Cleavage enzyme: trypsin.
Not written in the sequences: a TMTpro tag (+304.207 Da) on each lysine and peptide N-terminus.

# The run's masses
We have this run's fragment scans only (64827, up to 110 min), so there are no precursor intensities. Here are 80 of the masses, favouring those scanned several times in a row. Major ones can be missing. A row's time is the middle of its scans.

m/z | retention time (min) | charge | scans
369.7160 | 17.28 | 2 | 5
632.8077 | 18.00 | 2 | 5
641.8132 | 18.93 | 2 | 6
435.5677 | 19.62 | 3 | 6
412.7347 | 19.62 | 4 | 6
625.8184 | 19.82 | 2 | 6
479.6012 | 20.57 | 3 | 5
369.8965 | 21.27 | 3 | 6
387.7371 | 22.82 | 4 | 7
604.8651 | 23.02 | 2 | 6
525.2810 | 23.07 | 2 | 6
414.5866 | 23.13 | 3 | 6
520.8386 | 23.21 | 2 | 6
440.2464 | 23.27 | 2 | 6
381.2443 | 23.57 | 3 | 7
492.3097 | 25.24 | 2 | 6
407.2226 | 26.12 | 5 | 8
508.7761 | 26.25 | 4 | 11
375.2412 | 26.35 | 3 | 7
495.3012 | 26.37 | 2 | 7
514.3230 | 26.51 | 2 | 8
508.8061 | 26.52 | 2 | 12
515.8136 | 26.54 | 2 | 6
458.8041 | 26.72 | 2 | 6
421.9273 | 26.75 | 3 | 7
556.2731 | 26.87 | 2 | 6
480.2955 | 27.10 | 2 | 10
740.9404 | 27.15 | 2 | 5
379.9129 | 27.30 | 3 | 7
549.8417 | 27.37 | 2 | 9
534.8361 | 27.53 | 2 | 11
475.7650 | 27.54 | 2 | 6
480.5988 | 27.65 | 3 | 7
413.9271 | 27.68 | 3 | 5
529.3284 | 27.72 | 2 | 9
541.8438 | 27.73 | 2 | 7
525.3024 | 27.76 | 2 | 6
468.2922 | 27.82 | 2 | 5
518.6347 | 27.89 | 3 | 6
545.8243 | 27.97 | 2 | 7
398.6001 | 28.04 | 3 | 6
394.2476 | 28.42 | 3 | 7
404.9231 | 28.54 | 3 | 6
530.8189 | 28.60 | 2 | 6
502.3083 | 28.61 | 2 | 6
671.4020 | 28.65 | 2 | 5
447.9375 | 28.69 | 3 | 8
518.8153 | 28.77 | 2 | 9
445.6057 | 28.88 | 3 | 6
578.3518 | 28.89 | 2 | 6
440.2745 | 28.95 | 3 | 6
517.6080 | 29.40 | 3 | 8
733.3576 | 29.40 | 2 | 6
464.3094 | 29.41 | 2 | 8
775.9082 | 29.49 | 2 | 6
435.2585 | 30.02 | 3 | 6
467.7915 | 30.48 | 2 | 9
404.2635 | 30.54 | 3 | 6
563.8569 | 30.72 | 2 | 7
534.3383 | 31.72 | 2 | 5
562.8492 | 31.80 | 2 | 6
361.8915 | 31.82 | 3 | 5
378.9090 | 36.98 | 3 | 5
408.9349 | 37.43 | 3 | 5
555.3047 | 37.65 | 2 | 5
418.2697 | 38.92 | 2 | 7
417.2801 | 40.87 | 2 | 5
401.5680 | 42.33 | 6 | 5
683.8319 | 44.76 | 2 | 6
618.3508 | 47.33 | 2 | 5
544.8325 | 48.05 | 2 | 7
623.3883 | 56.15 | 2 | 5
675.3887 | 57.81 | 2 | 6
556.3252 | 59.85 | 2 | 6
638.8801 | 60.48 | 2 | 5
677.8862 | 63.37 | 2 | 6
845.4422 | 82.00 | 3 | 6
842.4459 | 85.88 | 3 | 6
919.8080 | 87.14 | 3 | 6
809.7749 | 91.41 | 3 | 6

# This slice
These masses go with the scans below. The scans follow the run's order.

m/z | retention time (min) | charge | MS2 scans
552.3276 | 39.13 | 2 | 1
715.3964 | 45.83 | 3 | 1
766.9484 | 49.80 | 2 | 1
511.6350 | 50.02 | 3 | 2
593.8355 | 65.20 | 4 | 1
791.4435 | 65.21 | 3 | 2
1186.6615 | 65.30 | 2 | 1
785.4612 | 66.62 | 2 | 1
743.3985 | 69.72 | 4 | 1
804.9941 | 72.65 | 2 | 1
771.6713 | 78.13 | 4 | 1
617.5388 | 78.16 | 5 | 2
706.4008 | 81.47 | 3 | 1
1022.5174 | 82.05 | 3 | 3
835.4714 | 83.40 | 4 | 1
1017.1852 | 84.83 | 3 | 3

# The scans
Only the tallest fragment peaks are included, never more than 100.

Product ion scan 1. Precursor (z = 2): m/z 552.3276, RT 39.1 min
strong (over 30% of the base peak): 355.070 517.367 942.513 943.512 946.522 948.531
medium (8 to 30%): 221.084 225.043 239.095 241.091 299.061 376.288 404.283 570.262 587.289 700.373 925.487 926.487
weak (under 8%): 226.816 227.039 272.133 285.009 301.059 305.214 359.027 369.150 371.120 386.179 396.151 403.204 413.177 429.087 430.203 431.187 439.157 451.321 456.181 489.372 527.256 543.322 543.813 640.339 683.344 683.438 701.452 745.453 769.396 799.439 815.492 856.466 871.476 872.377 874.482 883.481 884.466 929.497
Fragment annotation:
403.20 → y3 +NNR
587.29 → y5 +PS
700.37 → y6 +I
404.28 → b1 +V
517.37 → b2 +I
701.45 → b4 +PS
815.49 → b5 +N
272.13 → y2-NH3
386.18 → y3-NH3
570.26 → y5-NH3
683.34 → y6-NH3
683.44 → b4-H2O
376.29 → a1
489.37 → a2
543.32 → parent-H2O^2
543.81 → parent-NH3^2
413.18 → PSNN internal
305.21 → intact tag
ID: VIPSNNR
Match probability: 0.95

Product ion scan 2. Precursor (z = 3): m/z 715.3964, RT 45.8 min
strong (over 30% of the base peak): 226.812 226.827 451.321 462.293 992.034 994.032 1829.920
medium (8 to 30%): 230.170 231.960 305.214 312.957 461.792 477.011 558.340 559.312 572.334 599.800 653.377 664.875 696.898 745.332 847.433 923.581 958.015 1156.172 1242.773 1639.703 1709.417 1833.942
Fragment annotation:
451.32 → y1 +K
653.38 → y3 +SD
923.58 → b3 +AKD
462.29 → b3^2
572.33 → b5^2 +GY
664.88 → b7^2 +AN
847.43 → b10^2 +YSD
305.21 → intact tag
ID: AKDGYANYSDK
Match probability: 0.98

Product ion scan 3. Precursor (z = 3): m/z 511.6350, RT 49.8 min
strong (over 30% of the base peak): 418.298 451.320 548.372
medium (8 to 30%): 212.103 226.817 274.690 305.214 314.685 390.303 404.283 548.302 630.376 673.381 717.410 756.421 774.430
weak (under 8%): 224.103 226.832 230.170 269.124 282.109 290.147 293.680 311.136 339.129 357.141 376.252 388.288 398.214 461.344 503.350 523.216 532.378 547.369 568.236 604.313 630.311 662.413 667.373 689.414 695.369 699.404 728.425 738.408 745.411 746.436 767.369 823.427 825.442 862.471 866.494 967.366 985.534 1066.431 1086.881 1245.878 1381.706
Fragment annotation:
451.32 → y1 +K
548.37 → y2 +P
274.69 → y2^2
662.41 → y3 +N
418.30 → b1 +I
630.38 → b3 +PN(deam)
717.41 → b4 +S
774.43 → b5 +G
985.53 → b7 +PN
699.40 → b4-H2O
756.42 → b5-H2O
390.30 → a1
689.41 → a4
746.44 → a5
212.10 → PN internal
269.12 → GPN internal
357.14 → PN(deam)SG internal
568.24 → PN(deam)SGPN internal
305.21 → intact tag
ID: IPN(deam)SGPNPK
Match probability: 0.98

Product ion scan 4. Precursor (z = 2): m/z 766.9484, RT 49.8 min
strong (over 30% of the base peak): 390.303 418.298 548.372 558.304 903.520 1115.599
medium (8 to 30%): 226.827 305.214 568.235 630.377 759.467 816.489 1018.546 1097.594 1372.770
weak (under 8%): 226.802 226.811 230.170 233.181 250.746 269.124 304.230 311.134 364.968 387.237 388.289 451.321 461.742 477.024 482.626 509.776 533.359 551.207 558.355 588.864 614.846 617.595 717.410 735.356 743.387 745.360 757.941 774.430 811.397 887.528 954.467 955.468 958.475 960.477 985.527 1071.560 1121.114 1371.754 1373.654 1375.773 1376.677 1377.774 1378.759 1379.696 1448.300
Same neutral mass as scan 3, at another charge and at about the same time. Recurring here: that scan's b1, b3, b4, b5, b7, y1 and y2.
Fragment annotation:
451.32 → y1 +K
548.37 → y2 +P
759.47 → y4 +PN
816.49 → y5 +G
903.52 → y6 +S
1018.55 → y7 +N(deam)
509.78 → y7^2
1115.60 → y8 +P
558.30 → y8^2
418.30 → b1 +I
630.38 → b3 +PN(deam)
717.41 → b4 +S
774.43 → b5 +G
985.53 → b7 +PN
1097.59 → y8-H2O
390.30 → a1
757.94 → parent-H2O^2
269.12 → GPN internal
568.24 → PN(deam)SGPN internal
305.21 → intact tag
ID: IPN(deam)SGPNPK
Match probability: 0.99

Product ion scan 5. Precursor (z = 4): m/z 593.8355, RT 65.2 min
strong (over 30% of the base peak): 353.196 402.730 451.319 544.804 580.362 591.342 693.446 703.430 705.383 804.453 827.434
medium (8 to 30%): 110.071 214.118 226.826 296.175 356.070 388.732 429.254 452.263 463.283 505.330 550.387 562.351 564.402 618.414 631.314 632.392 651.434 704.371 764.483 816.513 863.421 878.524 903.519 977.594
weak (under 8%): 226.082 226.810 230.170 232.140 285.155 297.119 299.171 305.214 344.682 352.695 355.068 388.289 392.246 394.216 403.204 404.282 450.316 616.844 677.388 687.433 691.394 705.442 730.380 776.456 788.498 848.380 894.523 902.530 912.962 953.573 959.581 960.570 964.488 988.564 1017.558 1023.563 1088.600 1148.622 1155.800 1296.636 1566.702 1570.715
Fragment annotation:
451.32 → y1 +K
564.40 → y2 +L
651.43 → y3 +S
894.52 → y5 +NE
1023.56 → y6 +E
404.28 → b1 +V
505.33 → b2 +T
618.41 → b3 +L
705.44 → b4 +S
687.43 → b4-H2O
305.21 → intact tag
ID: VTLSTSATANVENESLK
Match probability: 0.99
Probably co-isolated: SAQNVVNALEK [z=3] - b2 463.28, y2 580.36, b3 591.34, y3 693.45, b4 705.38, y4 764.48, b5 804.45, y5 878.52, b6 903.52, y6 977.59, b7 1017.56, b8 1088.60

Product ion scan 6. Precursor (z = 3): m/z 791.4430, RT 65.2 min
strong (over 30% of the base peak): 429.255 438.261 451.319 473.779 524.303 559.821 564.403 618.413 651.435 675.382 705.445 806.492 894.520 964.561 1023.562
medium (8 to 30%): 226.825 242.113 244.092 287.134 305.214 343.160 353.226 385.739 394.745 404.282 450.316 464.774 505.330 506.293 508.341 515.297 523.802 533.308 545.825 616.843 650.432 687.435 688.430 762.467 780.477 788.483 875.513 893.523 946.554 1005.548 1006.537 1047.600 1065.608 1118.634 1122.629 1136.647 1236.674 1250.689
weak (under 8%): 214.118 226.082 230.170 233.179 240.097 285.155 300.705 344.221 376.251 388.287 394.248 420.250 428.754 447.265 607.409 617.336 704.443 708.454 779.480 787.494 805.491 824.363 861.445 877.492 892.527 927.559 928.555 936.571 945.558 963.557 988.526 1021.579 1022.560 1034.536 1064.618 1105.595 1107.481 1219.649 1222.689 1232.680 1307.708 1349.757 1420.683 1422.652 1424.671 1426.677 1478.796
Same neutral mass as scan 5, at another charge and at about the same time. Shared peaks include scan 5's b2, b3, b4, y1, y2, y3, y5 and y6.
Fragment annotation:
451.32 → y1 +K
564.40 → y2 +L
651.44 → y3 +S
780.48 → y4 +E
894.52 → y5 +N
1023.56 → y6 +E
1122.63 → y7 +V
1236.67 → y8 +N
1307.71 → y9 +A
404.28 → b1 +V
505.33 → b2 +T
618.41 → b3 +L
705.45 → b4 +S
806.49 → b5 +T
893.52 → b6 +S
964.56 → b7 +A
1065.61 → b8 +T
1136.65 → b9 +A
1250.69 → b10 +N
1349.76 → b11 +V
1478.80 → b12 +E
762.47 → y4-H2O
877.49 → y5-NH3
1005.55 → y6-H2O
1006.54 → y6-NH3
1105.60 → y7-NH3
1219.65 → y8-NH3
687.44 → b4-H2O
788.48 → b5-H2O
875.51 → b6-H2O
946.55 → b7-H2O
1047.60 → b8-H2O
1118.63 → b9-H2O
1232.68 → b10-H2O
936.57 → a7
1222.69 → a10
214.12 → NV internal
226.08 → EN-H2O internal
244.09 → EN internal
285.16 → ANV internal
287.13 → TAN internal
343.16 → NVE internal
305.21 → intact tag
ID: VTLSTSATANVENESLK
Match probability: 0.99
Probably co-isolated: AIAQVGTISANSDETVGK [z=3] - y2 508.34, y3 607.41, b4 688.43, y4 708.45, b5 787.49

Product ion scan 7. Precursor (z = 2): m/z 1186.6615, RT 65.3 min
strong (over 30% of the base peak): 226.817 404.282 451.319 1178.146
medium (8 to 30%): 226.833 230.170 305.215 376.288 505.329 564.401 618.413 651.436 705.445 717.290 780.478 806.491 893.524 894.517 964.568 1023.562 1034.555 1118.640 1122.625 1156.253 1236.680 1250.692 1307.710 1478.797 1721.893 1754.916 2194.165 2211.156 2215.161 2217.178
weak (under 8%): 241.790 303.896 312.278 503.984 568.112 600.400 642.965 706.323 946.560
The same neutral mass as scan 6, at another charge and at about the same time. Recurring here: scan 6's y2, y3, y4, y5, y6, y7, y8 and y9.
Fragment annotation:
451.32 → y1 +K
564.40 → y2 +L
651.44 → y3 +S
780.48 → y4 +E
894.52 → y5 +N
1023.56 → y6 +E
1122.63 → y7 +V
1236.68 → y8 +N
1307.71 → y9 +A
1754.92 → y14
404.28 → b1 +V
505.33 → b2 +T
618.41 → b3 +L
705.45 → b4 +S
806.49 → b5 +T
893.52 → b6 +S
964.57 → b7 +A
1250.69 → b10 +TAN
1478.80 → b12 +VE
1721.89 → b14 +NE
600.40 → b3-H2O
946.56 → b7-H2O
1118.64 → b9-H2O
376.29 → a1
1178.15 → parent-NH3^2
305.22 → intact tag
ID: VTLSTSATANVENESLK
Match probability: 0.99

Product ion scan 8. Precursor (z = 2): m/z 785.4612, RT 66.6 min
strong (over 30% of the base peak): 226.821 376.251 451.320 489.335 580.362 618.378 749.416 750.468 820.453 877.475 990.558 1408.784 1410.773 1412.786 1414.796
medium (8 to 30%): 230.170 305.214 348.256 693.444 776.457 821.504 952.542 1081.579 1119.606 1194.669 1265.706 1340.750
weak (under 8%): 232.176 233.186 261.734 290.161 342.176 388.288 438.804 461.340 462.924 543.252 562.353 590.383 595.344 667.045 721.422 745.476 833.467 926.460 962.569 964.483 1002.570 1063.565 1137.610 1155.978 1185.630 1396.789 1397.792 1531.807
Fragment annotation:
451.32 → y1 +K
580.36 → y2 +E
693.44 → y3 +I
750.47 → y4 +G
821.50 → y5 +A
952.54 → y6 +M
1081.58 → y7 +E
1194.67 → y8 +I
376.25 → b1 +A
489.34 → b2 +I
618.38 → b3 +E
749.42 → b4 +M
820.45 → b5 +A
877.48 → b6 +G
990.56 → b7 +I
1119.61 → b8 +E
562.35 → y2-H2O
348.26 → a1
461.34 → a2
590.38 → a3
721.42 → a4
962.57 → a7
776.46 → parent-H2O^2
305.21 → intact tag
ID: AIEMAGIEK
Match probability: 0.99

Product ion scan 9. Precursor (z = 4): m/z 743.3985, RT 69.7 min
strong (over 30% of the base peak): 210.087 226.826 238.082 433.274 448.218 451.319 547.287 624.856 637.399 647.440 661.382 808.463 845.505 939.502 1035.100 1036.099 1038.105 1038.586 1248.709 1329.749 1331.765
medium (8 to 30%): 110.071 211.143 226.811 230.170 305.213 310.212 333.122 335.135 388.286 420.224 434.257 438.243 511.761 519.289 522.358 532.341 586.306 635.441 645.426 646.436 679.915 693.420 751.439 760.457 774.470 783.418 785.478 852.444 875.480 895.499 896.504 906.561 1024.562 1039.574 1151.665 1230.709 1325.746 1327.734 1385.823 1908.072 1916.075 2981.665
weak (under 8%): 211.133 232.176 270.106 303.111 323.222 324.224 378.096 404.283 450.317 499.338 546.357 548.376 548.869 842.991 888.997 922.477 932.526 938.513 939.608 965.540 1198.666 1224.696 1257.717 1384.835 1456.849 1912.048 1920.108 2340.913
Fragment annotation:
451.32 → y1 +K
499.34 → y3^2 +NK
548.87 → y4^2 +V
679.92 → y6^2 +FD
889.00 → y10^2
433.27 → b1 +Q
532.34 → b2 +V
645.43 → b3 +I
760.46 → b4 +D
875.48 → b5 +D
305.21 → intact tag
ID: QVIDDM(ox)ATDATMFDVNKK
Match probability: 0.99
Probably co-isolated: QIDLAPEEFKK [z=3] - b2 546.36, b3 661.38, b4 774.47, b5 845.51, y6 1385.82

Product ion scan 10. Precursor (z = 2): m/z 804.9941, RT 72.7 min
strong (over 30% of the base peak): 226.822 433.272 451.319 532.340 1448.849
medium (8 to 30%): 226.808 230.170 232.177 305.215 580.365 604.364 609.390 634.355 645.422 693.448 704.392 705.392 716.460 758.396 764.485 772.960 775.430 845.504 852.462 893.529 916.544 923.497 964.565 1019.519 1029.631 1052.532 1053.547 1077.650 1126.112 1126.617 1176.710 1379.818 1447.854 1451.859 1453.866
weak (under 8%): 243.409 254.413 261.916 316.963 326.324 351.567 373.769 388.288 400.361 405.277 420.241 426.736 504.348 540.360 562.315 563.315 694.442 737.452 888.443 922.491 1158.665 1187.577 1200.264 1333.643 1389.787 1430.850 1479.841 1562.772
Fragment annotation:
451.32 → y1 +K
580.37 → y2 +E
693.45 → y3 +L
764.49 → y4 +A
893.53 → y5 +E
964.57 → y6 +A
1077.65 → y7 +L
1176.71 → y8 +V
433.27 → b1 +Q
532.34 → b2 +V
645.42 → b3 +L
716.46 → b4 +A
845.50 → b5 +E
916.54 → b6 +A
1029.63 → b7 +L
1158.67 → b8 +E
405.28 → a1
504.35 → a2
305.22 → intact tag
ID: QVLAEALEK
Match probability: 0.99

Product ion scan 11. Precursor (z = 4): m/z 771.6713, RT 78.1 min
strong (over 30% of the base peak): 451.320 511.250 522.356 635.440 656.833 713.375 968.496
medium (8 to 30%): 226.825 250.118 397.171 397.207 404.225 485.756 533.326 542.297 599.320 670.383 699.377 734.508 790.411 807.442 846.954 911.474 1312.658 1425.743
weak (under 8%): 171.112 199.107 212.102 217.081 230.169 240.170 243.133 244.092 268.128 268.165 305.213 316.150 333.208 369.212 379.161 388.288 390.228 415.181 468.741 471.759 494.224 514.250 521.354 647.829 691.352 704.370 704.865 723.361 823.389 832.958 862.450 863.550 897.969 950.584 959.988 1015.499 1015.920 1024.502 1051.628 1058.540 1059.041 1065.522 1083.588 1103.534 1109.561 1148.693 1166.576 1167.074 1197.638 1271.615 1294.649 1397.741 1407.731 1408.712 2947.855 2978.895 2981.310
Fragment annotation:
451.32 → y1 +K
522.36 → y2 +A
635.44 → y3 +L
734.51 → y4 +V
863.55 → y5 +E
950.58 → y6 +S
1051.63 → y7 +T
1148.69 → y8 +P
533.33 → b2 +LD
670.38 → b3 +H
807.44 → b4 +H
404.23 → b4^2
485.76 → b5^2 +Y
1083.59 → b6 +L
542.30 → b6^2
1197.64 → b7 +N
599.32 → b7^2
1312.66 → b8 +D
656.83 → b8^2
1425.74 → b9 +I
713.38 → b9^2
790.41 → b11^2 +PG
846.95 → b12^2 +L
911.47 → b13^2 +E
968.50 → b14^2 +N
1294.65 → b8-H2O
647.83 → b8-H2O^2
1407.73 → b9-H2O
1408.71 → b9-NH3
704.37 → b9-H2O^2
704.87 → b9-NH3^2
959.99 → b14-NH3^2
1058.54 → b16-H2O^2
1059.04 → b16-NH3^2
1166.58 → b18-H2O^2
1167.07 → b18-NH3^2
1397.74 → a9
171.11 → GL internal
199.11 → PT internal
212.10 → NP internal
217.08 → SE internal
243.13 → LE internal
244.09 → EN internal
268.17 → IPG internal
316.15 → SEV internal
397.21 → PGLE internal
415.18 → PTSE internal
511.25 → PGLEN internal
514.25 → PTSEV internal
305.21 → intact tag
ID: LDHHYLNDIPGLENPTSEVLAK
Match probability: 0.99

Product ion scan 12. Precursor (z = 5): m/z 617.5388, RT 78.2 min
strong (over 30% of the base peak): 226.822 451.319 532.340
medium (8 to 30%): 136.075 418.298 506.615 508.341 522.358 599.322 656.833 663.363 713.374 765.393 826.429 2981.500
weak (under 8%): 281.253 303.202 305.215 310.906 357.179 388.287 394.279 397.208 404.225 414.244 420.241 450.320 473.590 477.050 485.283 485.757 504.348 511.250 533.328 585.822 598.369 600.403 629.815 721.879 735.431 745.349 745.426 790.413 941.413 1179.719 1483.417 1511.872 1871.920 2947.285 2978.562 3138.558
Same neutral mass as scan 11, in a different charge state and at about the same time. Recurring here: that scan's b4^2, b5^2, b7^2, b8^2, b9^2, b11^2, y1 and y2.
Fragment annotation:
451.32 → y1 +K
522.36 → y2 +A
418.30 → b1 +L
533.33 → b2 +D
404.23 → b4^2 +HH
485.76 → b5^2 +Y
599.32 → b7^2 +LN
656.83 → b8^2 +D
713.37 → b9^2 +I
790.41 → b11^2 +PG
504.35 → y2-H2O
357.18 → LEN internal
397.21 → PGLE internal
511.25 → PGLEN internal
136.08 → imm(Y)
305.22 → intact tag
ID: LDHHYLNDIPGLENPTSEVLAK
Match probability: 0.90

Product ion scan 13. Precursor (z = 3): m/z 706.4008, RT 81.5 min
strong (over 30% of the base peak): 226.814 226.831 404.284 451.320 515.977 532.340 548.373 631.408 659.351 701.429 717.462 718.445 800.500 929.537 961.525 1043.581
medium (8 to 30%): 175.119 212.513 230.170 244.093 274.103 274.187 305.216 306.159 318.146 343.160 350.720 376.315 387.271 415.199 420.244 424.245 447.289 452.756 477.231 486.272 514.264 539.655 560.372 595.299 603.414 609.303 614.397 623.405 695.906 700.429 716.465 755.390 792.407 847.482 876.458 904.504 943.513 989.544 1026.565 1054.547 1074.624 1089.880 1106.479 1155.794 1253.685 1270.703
Fragment annotation:
175.12 → y1 +R
274.19 → y2 +V
387.27 → y3 +L
614.40 → y5 +NI
701.43 → y6 +S
800.50 → y7 +V
929.54 → y8 +E
1043.58 → y9 +N
1270.70 → y12 +GGL
404.28 → b1 +V
532.34 → b2 +Q
631.41 → b3 +V
718.45 → b4 +S
847.48 → b5 +E
904.50 → b6 +G
961.53 → b7 +G
1026.57 → y9-NH3
1253.69 → y12-NH3
700.43 → b4-H2O
943.51 → b7-H2O
603.41 → a3
244.09 → NE internal
274.10 → SEG internal
343.16 → NEV internal
305.22 → intact tag
ID: VQVSEGGLNEVSNILVR
Match probability: 0.99

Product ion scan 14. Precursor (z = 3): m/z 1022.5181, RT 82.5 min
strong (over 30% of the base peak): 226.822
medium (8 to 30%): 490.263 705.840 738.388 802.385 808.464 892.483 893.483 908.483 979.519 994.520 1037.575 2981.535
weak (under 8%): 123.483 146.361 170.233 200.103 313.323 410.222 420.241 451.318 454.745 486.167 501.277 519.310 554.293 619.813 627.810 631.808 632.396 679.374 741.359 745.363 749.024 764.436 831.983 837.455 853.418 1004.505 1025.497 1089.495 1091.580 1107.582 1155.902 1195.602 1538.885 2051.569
Fragment annotation:
501.28 → y4
745.36 → y6 +PM(ox)
802.39 → y7 +G
1089.50 → y10 +ATD
679.37 → b3 +NM(ox)I
908.48 → b6 +TGA
979.52 → b7 +A
1107.58 → b8 +Q
738.39 → y7-CH4SO
853.42 → y8-CH4SO
1025.50 → y10-CH4SO
1195.60 → y12-CH4SO
ID: NM(ox)ITGAAQMDGAILVVAATDGPM(ox)PQTR
Match probability: 0.90

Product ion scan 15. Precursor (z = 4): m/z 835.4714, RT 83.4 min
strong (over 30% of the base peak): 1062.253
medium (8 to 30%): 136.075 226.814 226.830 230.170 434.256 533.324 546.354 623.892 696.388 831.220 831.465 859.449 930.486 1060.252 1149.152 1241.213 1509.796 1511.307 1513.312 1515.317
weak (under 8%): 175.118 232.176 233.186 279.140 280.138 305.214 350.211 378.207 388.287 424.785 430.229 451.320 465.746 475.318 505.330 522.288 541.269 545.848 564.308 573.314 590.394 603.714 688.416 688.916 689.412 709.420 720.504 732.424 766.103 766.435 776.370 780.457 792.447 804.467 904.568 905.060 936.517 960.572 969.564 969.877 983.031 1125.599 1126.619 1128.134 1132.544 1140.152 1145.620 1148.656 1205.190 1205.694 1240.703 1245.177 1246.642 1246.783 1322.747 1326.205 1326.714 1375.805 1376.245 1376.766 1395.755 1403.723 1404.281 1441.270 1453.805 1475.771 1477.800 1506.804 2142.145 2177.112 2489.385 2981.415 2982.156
Fragment annotation:
175.12 → y1 +R
720.50 → y3 +LK
424.79 → y4^2 +Q
545.85 → y6^2 +LE
1246.78 → y8 +GV
623.89 → y8^2
1375.81 → y9 +E
688.42 → y9^2
904.57 → y10^2 +K
689.41 → y12^3 +EE
732.42 → y13^3 +E
1148.66 → y14^2 +T
766.10 → y14^3
1205.19 → y15^2 +L
1240.70 → y16^2 +A
434.26 → b1 +E
533.32 → b2 +V
696.39 → b3 +Y
859.45 → b4 +Y
930.49 → b5 +A
590.39 → y2-NH3
960.57 → y5-NH3
1126.62 → b7-H2O
505.33 → a2
831.22 → parent-NH3^4
136.08 → imm(Y)
305.21 → intact tag
688.92 → y9^2 M+1
831.47 → parent-NH3^4 M+1
1149.15 → y14^2 M+1
ID: EVYYALTEEEKEGVLEQLKR
Match probability: 0.99

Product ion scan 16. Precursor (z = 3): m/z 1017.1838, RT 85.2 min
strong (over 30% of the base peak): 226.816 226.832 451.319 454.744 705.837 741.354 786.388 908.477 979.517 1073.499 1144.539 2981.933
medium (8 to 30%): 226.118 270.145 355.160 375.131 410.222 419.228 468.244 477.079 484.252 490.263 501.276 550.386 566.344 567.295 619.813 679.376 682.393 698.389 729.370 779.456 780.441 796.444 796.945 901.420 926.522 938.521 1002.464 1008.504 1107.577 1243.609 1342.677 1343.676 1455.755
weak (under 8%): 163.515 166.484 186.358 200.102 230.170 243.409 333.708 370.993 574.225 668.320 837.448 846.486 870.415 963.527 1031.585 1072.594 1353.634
Against scan 14, this peptide measures about 16.00 Da lighter. The peaks in common include scan 14's b3, b6, b7, b8 and y4. Shifted by that mass: scan 14's y6 to 729.37, y7 to 786.39, y10 to 1073.50.
Fragment annotation:
501.28 → y4
729.37 → y6 +PM
786.39 → y7 +G
901.42 → y8 +D
1002.46 → y9 +T
1073.50 → y10 +A
1144.54 → y11 +A
1243.61 → y12 +V
1342.68 → y13 +V
1455.76 → y14 +L
679.38 → b3 +NM(ox)I
837.45 → b5 +TG
908.48 → b6 +A
979.52 → b7 +A
1107.58 → b8 +Q
1353.63 → b10 +MD
484.25 → y4-NH3
200.10 → GAA internal
375.13 → QMD internal
1343.68 → y13 M+1
ID: NM(ox)ITGAAQMDGAILVVAATDGPMPQTR
Match probability: 0.99

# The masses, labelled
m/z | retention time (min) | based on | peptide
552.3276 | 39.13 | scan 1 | VIPSNNR
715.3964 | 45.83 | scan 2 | AKDGYANYSDK
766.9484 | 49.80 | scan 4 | IPN(deam)SGPNPK
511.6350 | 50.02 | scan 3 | IPN(deam)SGPNPK
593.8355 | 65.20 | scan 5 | VTLSTSATANVENESLK
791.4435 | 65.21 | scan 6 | VTLSTSATANVENESLK
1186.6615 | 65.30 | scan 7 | VTLSTSATANVENESLK
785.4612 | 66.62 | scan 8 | AIEMAGIEK
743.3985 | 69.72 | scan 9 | QVIDDM(ox)ATDATMFDVNKK
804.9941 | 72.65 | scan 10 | QVLAEALEK
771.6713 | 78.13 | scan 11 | LDHHYLNDIPGLENPTSEVLAK
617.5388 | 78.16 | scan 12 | LDHHYLNDIPGLENPTSEVLAK
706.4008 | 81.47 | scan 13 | VQVSEGGLNEVSNILVR
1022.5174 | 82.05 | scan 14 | NM(ox)ITGAAQMDGAILVVAATDGPM(ox)PQTR
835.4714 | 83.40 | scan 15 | EVYYALTEEEKEGVLEQLKR
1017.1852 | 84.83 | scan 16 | NM(ox)ITGAAQMDGAILVVAATDGPMPQTR